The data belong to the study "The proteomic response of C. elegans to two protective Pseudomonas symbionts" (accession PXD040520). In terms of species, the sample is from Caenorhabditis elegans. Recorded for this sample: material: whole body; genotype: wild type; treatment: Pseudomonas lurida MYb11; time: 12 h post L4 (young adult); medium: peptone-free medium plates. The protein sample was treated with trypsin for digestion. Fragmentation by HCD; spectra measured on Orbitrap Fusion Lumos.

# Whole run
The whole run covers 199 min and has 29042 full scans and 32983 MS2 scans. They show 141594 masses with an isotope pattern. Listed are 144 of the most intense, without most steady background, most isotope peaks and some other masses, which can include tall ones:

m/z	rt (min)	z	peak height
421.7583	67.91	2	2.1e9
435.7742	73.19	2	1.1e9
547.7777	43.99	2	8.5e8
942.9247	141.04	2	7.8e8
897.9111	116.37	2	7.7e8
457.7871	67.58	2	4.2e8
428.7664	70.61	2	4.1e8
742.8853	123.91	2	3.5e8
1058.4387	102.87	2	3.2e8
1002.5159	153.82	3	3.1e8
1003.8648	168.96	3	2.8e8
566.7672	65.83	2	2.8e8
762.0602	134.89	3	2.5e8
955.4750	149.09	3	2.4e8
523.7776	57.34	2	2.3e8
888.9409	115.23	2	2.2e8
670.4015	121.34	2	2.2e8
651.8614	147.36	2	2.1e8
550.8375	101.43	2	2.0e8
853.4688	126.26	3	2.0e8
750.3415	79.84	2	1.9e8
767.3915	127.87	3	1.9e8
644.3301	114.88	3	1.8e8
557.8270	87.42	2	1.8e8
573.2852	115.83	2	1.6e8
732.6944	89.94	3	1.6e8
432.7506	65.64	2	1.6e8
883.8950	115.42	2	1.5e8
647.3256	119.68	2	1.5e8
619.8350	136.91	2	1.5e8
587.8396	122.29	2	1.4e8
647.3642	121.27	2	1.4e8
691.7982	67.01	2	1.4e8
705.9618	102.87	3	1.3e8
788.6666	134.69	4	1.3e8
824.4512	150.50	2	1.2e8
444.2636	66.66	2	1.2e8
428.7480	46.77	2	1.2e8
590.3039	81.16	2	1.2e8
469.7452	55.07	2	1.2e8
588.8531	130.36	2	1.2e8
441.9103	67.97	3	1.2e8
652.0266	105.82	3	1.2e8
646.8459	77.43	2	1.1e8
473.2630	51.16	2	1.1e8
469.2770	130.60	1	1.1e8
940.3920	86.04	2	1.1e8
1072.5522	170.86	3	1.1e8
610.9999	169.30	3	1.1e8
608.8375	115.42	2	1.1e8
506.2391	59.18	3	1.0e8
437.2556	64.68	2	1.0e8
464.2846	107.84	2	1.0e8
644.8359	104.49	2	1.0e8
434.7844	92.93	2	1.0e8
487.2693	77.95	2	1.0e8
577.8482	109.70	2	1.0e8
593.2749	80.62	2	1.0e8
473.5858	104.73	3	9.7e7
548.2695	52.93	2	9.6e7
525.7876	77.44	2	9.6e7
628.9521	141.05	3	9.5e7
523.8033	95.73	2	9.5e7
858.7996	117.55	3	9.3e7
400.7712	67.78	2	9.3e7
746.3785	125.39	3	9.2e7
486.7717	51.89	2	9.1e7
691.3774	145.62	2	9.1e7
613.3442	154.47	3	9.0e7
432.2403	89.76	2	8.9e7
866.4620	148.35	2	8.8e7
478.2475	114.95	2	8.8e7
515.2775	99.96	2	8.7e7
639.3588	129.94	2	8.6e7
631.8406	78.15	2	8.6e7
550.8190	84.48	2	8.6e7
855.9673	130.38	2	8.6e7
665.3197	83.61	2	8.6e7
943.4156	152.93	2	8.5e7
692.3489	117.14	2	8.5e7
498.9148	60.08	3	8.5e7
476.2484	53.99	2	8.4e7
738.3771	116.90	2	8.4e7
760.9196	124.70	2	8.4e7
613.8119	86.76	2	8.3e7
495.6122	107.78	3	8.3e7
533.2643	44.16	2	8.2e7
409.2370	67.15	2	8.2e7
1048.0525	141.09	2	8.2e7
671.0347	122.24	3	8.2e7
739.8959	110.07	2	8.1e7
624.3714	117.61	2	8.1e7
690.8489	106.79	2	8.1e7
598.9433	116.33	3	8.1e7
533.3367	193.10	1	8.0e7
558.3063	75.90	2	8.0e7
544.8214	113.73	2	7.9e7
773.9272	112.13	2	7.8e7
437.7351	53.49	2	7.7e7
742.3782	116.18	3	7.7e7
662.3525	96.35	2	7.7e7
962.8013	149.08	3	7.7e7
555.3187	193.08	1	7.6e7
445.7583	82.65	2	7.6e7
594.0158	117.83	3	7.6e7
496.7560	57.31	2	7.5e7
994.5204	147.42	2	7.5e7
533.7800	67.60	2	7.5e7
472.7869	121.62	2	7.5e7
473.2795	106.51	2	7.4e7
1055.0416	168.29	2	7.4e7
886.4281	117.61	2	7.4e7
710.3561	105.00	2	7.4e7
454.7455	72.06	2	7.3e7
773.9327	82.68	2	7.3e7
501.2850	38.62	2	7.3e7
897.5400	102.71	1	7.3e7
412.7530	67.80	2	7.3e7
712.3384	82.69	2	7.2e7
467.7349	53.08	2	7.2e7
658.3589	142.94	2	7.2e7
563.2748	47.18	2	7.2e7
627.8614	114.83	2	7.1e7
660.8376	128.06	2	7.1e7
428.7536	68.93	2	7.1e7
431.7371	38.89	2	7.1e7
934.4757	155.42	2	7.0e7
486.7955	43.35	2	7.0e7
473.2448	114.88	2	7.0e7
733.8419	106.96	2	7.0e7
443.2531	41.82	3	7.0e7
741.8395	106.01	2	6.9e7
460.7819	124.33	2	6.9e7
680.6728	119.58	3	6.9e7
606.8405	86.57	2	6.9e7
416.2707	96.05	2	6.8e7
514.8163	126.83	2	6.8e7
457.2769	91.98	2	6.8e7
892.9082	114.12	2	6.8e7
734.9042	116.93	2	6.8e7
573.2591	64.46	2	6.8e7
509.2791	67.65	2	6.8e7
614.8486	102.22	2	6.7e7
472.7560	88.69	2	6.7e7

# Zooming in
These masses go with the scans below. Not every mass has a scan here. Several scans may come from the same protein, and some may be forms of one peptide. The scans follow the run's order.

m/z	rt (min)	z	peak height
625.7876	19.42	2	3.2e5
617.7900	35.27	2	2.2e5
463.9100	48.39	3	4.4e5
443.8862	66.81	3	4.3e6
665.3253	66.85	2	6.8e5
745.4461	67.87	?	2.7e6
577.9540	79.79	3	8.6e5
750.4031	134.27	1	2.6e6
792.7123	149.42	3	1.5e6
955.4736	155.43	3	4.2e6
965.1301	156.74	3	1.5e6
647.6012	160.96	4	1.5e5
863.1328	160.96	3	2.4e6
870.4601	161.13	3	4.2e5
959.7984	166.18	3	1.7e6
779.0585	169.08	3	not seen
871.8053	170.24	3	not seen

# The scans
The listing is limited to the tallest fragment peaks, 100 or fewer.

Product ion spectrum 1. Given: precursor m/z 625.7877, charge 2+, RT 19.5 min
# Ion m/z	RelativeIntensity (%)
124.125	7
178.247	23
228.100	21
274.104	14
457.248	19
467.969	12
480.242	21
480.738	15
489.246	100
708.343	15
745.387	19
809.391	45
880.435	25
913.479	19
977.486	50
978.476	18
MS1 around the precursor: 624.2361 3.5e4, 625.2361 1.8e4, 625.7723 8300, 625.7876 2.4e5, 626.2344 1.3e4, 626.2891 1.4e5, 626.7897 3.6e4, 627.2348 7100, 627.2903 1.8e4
Sequence: DGTPATM(ox)SQQAK, probable, 90%
Fragment assignments: 274.10 (b3); 457.25 (y4-NH3); 480.24 (y9-H2O²⁺); 480.74 (y9-NH3²⁺); 489.25 (y9²⁺); 708.34 (y6); 809.39 (y7); 880.44 (y8); 913.48 (y9-CH4SO); 977.49 (y9)

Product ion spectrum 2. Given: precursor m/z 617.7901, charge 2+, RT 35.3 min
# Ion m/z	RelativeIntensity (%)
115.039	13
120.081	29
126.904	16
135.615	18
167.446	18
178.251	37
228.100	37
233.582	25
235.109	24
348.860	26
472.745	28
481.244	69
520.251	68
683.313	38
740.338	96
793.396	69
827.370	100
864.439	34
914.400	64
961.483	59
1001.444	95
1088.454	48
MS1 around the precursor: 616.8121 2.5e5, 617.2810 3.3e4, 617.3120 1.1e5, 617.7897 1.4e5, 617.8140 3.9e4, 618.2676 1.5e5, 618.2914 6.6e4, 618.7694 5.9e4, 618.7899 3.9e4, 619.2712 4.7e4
Relative to scan 1, this peptide measures about 16.00 Da lighter. Moved by the same mass, divided by the ion's charge: scan 1's y7 to 793.40, y8 to 864.44, y9 to 961.48, y9²⁺ to 481.24.
Sequence: DGTPATMSQQAK, probable, 90%
Fragment assignments: 481.24 (y9²⁺); 793.40 (y7); 864.44 (y8); 961.48 (y9); 1088.45 (b11)
Probable co-eluting peptide: FSSSSGYGGGSSR (2+, m/z 618.27): 235.11 (b2); 520.25 (y6); 683.31 (y7); 740.34 (y8); 827.37 (y9); 914.40 (y10)

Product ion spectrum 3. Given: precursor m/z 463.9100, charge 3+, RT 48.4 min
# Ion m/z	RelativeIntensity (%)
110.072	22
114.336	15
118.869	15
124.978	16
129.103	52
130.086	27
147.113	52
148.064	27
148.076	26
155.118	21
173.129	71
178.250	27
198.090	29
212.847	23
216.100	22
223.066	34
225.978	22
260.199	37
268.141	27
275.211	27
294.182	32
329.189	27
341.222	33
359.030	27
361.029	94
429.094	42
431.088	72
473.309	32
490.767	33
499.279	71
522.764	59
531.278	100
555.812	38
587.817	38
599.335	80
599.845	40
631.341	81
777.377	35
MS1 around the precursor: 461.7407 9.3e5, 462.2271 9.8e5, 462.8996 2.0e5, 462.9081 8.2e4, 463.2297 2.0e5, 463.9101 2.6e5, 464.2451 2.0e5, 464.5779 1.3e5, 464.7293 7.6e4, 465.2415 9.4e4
Sequence: GASIQRPGM(ox)LTDK, probable, 90%
Fragment assignments: 129.10 (y1-H2O); 130.09 (y1-NH3); 147.11 (y1); 198.09 (b3-H2O); 216.10 (b3); 329.19 (b4); 499.28 (y9-CH4SO²⁺); 522.76 (y9-NH3²⁺); 531.28 (y9²⁺); 587.82 (y10²⁺); 599.34 (y11-CH4SO²⁺); 631.34 (y11²⁺); 777.38 (y7)

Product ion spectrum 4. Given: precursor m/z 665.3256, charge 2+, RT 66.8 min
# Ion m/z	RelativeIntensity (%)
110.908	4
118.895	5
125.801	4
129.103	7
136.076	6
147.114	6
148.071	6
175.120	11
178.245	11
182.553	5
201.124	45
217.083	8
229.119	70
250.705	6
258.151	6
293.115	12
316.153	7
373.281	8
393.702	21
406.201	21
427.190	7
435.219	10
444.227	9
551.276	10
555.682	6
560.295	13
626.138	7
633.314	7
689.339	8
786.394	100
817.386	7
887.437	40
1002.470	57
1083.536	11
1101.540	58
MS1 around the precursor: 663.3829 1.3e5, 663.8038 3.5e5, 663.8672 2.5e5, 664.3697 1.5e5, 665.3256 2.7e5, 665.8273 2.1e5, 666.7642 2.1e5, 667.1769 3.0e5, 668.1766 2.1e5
Sequence: VEVDTPETFHR, confident, 99%
Fragment assignments: 175.12 (y1); 201.12 (a2); 217.08 (int. DT); 229.12 (b2); 316.15 (int. VDT); 393.70 (y6²⁺); 435.22 (y7-H2O²⁺); 444.23 (y7²⁺); 551.28 (y9²⁺); 560.30 (y4); 689.34 (y5); 786.39 (y6); 887.44 (y7); 1002.47 (y8); 1083.54 (y9-H2O); 1101.54 (y9)

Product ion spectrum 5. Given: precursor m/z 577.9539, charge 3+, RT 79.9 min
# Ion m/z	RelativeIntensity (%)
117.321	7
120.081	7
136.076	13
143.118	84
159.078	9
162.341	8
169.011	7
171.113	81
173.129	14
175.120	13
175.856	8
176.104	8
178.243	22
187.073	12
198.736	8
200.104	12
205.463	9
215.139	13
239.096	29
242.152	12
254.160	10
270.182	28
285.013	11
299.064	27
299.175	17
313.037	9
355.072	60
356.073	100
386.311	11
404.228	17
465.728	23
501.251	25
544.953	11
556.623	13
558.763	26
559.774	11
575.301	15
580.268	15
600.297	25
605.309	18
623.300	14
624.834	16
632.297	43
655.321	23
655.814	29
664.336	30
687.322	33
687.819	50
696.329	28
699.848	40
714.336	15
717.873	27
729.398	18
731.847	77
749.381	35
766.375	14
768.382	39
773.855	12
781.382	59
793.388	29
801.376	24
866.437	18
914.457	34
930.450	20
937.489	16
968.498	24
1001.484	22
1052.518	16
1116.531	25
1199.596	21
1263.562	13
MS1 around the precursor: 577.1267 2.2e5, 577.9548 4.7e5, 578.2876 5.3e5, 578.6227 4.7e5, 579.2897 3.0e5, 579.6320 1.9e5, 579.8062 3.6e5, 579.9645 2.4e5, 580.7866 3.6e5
Sequence: AVVAQFDAHEM(ox)ITQR, confident, 99%
Fragment assignments: 120.08 (imm. F); 143.12 (a2); 159.08 (int. DA-CO); 171.11 (b2); 175.12 (y1); 187.07 (int. DA); 200.10 (int. AQ); 215.14 (int. IT); 270.18 (b3); 299.18 (int. VAQ); 404.23 (y3); 465.73 (y7²⁺); 501.25 (y8²⁺); 556.62 (parent-CH4SO³⁺); 558.76 (y9²⁺); 600.30 (y10-CH4SO²⁺); 632.30 (y10²⁺); 655.81 (b12-H2O²⁺); 664.34 (y5); 687.32 (y11-H2O²⁺); 687.82 (y11-NH3²⁺); 696.33 (y11²⁺); 699.85 (y12-CH4SO²⁺); 714.34 (b7-NH3); 731.85 (y12²⁺); 749.38 (y13-CH4SO²⁺); 781.38 (y13²⁺); 793.39 (y6); 866.44 (parent²⁺); 930.45 (y7); 937.49 (y8-CH4SO); 1001.48 (y8); 1052.52 (y9-CH4SO); 1116.53 (y9); 1263.56 (y10)

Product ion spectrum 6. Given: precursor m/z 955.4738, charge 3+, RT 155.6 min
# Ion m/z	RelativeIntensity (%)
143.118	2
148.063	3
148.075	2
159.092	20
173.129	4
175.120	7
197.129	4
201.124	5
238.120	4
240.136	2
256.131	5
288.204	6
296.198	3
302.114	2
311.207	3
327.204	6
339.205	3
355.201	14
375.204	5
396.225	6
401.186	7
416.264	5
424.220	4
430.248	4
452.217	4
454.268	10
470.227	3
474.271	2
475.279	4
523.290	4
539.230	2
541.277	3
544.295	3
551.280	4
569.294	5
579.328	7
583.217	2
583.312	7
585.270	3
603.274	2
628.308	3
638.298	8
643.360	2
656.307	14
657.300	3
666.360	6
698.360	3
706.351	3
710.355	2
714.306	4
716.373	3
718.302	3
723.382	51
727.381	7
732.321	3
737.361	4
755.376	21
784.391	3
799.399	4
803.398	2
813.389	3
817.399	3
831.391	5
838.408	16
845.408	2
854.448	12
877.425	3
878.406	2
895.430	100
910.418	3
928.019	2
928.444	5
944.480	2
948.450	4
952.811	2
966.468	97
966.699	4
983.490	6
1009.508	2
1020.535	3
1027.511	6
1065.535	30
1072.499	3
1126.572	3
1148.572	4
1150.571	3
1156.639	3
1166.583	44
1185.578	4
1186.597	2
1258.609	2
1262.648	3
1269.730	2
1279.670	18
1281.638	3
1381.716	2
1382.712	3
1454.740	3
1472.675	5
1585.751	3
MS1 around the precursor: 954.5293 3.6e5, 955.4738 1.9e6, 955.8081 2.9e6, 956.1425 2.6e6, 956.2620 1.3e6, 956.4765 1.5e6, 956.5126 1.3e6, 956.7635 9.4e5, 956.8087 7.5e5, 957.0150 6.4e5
Sequence: no confident match

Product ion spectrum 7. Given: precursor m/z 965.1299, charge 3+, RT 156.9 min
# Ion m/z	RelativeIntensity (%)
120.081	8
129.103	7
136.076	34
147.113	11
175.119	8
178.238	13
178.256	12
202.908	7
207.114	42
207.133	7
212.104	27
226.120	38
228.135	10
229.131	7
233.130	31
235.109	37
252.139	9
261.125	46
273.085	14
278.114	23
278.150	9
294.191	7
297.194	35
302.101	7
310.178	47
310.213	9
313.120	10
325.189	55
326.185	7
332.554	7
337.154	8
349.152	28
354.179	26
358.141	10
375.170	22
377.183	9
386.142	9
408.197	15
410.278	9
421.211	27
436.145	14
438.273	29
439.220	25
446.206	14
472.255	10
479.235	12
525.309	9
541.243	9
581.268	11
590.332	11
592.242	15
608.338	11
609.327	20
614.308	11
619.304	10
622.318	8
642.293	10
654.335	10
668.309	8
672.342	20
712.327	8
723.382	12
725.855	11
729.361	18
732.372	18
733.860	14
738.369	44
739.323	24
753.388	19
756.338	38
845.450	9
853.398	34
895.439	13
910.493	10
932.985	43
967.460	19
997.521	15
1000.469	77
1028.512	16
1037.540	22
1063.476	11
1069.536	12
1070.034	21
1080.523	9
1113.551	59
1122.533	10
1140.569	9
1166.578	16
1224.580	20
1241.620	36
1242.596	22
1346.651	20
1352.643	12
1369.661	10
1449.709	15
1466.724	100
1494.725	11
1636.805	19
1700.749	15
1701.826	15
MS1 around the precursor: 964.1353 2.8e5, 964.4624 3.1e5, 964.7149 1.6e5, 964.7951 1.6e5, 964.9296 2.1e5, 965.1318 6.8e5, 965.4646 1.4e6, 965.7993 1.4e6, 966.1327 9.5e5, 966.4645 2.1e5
Sequence: AYNPYFPGGIISM(ox)PQQLFDEGIEYK, confident, 99%
Fragment assignments: 120.08 (imm. F); 129.10 (y1-H2O); 136.08 (imm. Y); 147.11 (y1); 207.11 (a2); 212.10 (int. NP); 226.12 (int. PQ); 228.14 (int. GGI); 233.13 (int. PY-CO); 235.11 (b2); 261.13 (int. PY); 278.11 (int. YN); 302.10 (int. DEG); 310.18 (y2); 325.19 (int. PGGI); 349.15 (b3); 354.18 (int. PQQ); 375.17 (int. YNP); 408.20 (int. PYF); 421.21 (y3-H2O); 438.27 (int. PGGII); 439.22 (y3); 446.21 (b4); 525.31 (int. PGGIIS); 592.24 (b5-NH3); 609.33 (y5); 729.36 (int. PQQLFD); 733.86 (y12²⁺); 738.37 (y6); 739.32 (b6-NH3); 756.34 (b6); 853.40 (b7); 1000.47 (y8); 1037.54 (y19-CH4SO²⁺); 1069.54 (y19²⁺); 1070.03 (y19²⁺ iso1); 1080.52 (b10); 1113.55 (y9); 1241.62 (y10); 1352.64 (y11-NH3); 1369.66 (y11); 1449.71 (y12-NH3); 1466.72 (y12)

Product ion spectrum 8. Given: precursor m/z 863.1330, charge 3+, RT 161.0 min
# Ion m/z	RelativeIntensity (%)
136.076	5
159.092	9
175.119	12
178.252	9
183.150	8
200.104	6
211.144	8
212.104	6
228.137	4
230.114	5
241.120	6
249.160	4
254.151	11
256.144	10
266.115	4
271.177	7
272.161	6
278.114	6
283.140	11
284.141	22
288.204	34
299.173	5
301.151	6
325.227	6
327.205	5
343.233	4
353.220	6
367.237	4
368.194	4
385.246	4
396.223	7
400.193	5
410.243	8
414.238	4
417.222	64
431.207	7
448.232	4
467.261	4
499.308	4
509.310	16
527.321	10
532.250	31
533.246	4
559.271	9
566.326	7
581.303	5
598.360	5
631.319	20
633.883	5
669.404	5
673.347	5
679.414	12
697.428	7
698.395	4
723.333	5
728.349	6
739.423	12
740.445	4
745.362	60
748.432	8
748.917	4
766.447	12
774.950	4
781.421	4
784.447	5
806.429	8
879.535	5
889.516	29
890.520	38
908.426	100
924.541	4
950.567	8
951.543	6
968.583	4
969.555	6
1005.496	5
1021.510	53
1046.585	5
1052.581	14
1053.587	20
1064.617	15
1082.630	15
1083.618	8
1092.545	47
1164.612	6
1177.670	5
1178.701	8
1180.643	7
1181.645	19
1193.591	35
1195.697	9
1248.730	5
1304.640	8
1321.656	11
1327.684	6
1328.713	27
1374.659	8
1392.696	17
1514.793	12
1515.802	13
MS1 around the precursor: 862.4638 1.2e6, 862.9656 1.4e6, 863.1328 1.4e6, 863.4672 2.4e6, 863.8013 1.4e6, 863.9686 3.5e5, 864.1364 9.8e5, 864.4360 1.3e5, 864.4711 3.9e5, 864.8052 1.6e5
Sequence: LGTVGVGLSIAGGIAQTALYNVDGGQR, confident, 99%
Fragment assignments: 136.08 (imm. Y); 175.12 (y1); 200.10 (int. AQ); 212.10 (int. QT-H2O); 228.14 (int. GGI); 230.11 (int. QT); 254.15 (b3-H2O); 272.16 (b3); 278.11 (int. YN); 283.14 (int. AQT-H2O); 299.17 (int. IAGG); 301.15 (int. AQT); 327.21 (int. GVGL); 353.22 (b4-H2O); 385.25 (int. LSIA); 400.19 (y4-NH3); 410.24 (b5-H2O); 414.24 (int. IAQT); 417.22 (y4); 509.31 (b6-H2O); 527.32 (b6); 532.25 (y5); 566.33 (b7-H2O); 631.32 (y6); 679.41 (b8-H2O); 697.43 (b8); 745.36 (y7); 766.45 (b9-H2O); 806.43 (y25³⁺); 879.54 (b10-H2O); 908.43 (y8); 950.57 (b11-H2O); 968.58 (b11); 1021.51 (y9); 1064.62 (b13-H2O); 1082.63 (b13); 1092.55 (y10); 1193.59 (y11); 1195.70 (b14); 1248.73 (b15-H2O); 1304.64 (y12-NH3); 1321.66 (y12); 1392.70 (y13)

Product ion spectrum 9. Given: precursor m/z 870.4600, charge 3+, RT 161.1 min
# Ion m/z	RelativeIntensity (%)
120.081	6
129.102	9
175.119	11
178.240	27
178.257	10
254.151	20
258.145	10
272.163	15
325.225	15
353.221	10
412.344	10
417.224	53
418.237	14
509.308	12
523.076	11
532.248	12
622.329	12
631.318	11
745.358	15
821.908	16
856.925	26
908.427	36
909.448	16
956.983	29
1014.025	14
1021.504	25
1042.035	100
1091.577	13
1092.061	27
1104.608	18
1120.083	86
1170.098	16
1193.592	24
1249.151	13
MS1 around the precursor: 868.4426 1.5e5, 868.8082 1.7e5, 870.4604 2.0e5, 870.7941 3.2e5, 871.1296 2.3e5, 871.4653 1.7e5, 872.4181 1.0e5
Sequence: no confident match

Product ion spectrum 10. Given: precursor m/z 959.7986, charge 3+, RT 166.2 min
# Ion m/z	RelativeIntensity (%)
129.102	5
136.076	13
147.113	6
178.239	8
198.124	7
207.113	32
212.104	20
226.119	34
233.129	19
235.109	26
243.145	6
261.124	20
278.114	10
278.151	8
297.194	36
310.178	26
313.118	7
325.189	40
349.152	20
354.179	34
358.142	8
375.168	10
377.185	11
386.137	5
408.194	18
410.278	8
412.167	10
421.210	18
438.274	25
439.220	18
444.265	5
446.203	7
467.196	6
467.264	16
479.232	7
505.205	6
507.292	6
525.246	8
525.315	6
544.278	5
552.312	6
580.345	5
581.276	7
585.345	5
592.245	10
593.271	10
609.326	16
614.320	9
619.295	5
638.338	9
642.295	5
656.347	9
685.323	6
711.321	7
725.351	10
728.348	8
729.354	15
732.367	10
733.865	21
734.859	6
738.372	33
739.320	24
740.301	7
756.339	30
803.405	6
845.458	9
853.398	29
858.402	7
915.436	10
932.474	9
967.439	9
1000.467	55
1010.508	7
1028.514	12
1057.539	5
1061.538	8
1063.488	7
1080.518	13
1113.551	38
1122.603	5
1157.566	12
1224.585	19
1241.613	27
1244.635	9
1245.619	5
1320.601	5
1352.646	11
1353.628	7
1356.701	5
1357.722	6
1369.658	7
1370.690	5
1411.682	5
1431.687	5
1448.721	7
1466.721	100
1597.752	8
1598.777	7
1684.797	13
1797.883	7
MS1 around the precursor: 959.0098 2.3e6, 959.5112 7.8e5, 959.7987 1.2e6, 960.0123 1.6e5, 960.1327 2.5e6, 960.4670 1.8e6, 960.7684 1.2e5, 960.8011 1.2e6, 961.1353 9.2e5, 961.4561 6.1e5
Relative to scan 7, the neutral mass is about 15.99 Da lighter. Recurring here: that scan's y5, y6, y8, y9, y10, y11, y12 and y12²⁺. Moved by the same mass, divided by the ion's charge: scan 7's y19²⁺ to 1061.54.
Sequence: AYNPYFPGGIISMPQQLFDEGIEYK, confident, 99%
Fragment assignments: 129.10 (y1-H2O); 136.08 (imm. Y); 147.11 (y1); 198.12 (int. PQ-CO); 207.11 (a2); 212.10 (int. NP); 226.12 (int. PQ); 233.13 (int. PY-CO); 235.11 (b2); 261.12 (int. PY); 278.11 (int. YN); 310.18 (y2); 325.19 (int. PGGI); 349.15 (b3); 354.18 (int. PQQ); 375.17 (int. YNP); 408.19 (int. PYF); 421.21 (y3-H2O); 438.27 (int. PGGII); 439.22 (y3); 446.20 (b4); 467.26 (int. PQQL); 552.31 (y4); 592.25 (b5-NH3); 609.33 (y5); 725.35 (y12-NH3²⁺); 728.35 (a6); 733.87 (y12²⁺); 738.37 (y6); 739.32 (b6-NH3); 756.34 (b6); 853.40 (b7); 967.44 (b9); 1000.47 (y8); 1061.54 (y19²⁺); 1063.49 (b10-NH3); 1080.52 (b10); 1113.55 (y9); 1224.59 (y10-NH3); 1241.61 (y10); 1352.65 (y11-NH3); 1369.66 (y11); 1411.68 (b13); 1448.72 (y12-H2O); 1466.72 (y12); 1597.75 (y13); 1684.80 (y14); 1797.88 (y15)

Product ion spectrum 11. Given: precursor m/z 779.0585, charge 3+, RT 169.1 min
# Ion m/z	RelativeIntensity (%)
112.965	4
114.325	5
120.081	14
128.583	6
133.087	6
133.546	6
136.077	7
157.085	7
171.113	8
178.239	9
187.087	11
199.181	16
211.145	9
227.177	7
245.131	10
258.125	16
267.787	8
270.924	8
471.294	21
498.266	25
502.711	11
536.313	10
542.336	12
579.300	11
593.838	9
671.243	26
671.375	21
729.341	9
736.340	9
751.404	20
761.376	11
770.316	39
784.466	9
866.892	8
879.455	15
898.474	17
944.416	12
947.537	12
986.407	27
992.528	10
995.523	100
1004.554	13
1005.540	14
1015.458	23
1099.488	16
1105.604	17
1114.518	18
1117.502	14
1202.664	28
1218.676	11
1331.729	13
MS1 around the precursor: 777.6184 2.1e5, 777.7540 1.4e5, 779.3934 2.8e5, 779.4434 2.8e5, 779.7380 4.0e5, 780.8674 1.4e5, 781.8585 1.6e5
Sequence: (+26)-HGGDDYVFSLLTGYLEAPAGVK, likely, 75%
Fragment assignments: 120.08 (imm. F); 136.08 (imm. Y); 471.29 (y5); 502.71 (b9²⁺); 542.34 (y6); 671.24 (b6); 671.38 (y7); 770.32 (b7); 784.47 (y8); 947.54 (y9); 986.41 (b9-H2O); 1004.55 (y10); 1099.49 (b10-H2O); 1105.60 (y11); 1117.50 (b10); 1218.68 (y12)

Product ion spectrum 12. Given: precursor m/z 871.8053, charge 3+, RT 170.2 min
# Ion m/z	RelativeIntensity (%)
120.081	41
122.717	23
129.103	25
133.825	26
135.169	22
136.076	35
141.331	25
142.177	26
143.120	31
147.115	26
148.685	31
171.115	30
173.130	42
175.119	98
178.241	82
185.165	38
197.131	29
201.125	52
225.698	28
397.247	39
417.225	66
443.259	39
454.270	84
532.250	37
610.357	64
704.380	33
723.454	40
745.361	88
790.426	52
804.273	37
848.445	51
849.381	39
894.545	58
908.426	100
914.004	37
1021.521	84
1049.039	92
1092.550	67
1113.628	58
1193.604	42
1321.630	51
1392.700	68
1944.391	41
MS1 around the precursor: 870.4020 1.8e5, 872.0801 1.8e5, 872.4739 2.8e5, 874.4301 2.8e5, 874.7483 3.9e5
Compared with scan 8, this peptide measures about 26.02 Da heavier. Shared peaks include that scan's y5, y7, y8, y9, y10, y11, y12 and y13. Shifted by that mass: scan 8's b8 to 723.45.
Sequence: (+26)-LGTVGVGLSIAGGIAQTALYNVDGGQR, probable, 85%
Fragment assignments: 136.08 (imm. Y); 143.12 (int. GL-CO); 171.12 (int. GL); 173.13 (int. TV-CO); 175.12 (y1); 197.13 (b2); 201.13 (int. TV); 397.25 (b4); 417.23 (y4); 454.27 (b5); 532.25 (y5); 610.36 (b7); 723.45 (b8); 745.36 (y7); 908.43 (y8); 1021.52 (y9); 1092.55 (y10); 1193.60 (y11); 1321.63 (y12); 1392.70 (y13)

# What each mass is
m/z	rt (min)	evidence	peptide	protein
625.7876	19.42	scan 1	DGTPATM(ox)SQQAK	cyc-1
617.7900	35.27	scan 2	DGTPATMSQQAK	cyc-1
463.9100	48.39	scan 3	GASIQRPGM(ox)LTDK	cyc-1
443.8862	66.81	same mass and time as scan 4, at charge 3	VEVDTPETFHR	pqn-52
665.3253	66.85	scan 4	VEVDTPETFHR	pqn-52
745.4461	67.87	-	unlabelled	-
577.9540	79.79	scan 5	AVVAQFDAHEM(ox)ITQR	phb-1
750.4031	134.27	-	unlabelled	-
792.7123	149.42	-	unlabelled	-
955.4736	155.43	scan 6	unlabelled	-
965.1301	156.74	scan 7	AYNPYFPGGIISM(ox)PQQLFDEGIEYK	cyc-1
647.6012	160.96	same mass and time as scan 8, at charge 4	LGTVGVGLSIAGGIAQTALYNVDGGQR	phb-1
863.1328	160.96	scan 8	LGTVGVGLSIAGGIAQTALYNVDGGQR	phb-1
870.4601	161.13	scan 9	unlabelled	-
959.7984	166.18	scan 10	AYNPYFPGGIISMPQQLFDEGIEYK	cyc-1
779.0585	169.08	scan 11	(+26)-HGGDDYVFSLLTGYLEAPAGVK (uncertain)	cyc-1, if the peptide is right
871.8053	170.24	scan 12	(+26)-LGTVGVGLSIAGGIAQTALYNVDGGQR	phb-1

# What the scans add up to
- Scans 1, 2, 3, 7 and 10: 3 peptides of Cytochrome c domain-containing protein (cyc-1, Q18853). These scans cover residues 114-126 and 184-220 of its 285 residues. Scan 11 may belong here too.
- Scans 5, 8 and 12: 2 peptides of Mitochondrial prohibitin complex protein 1 (phb-1, Q9BKU4). These scans cover residues 12-38 and 132-146 of its 275 residues.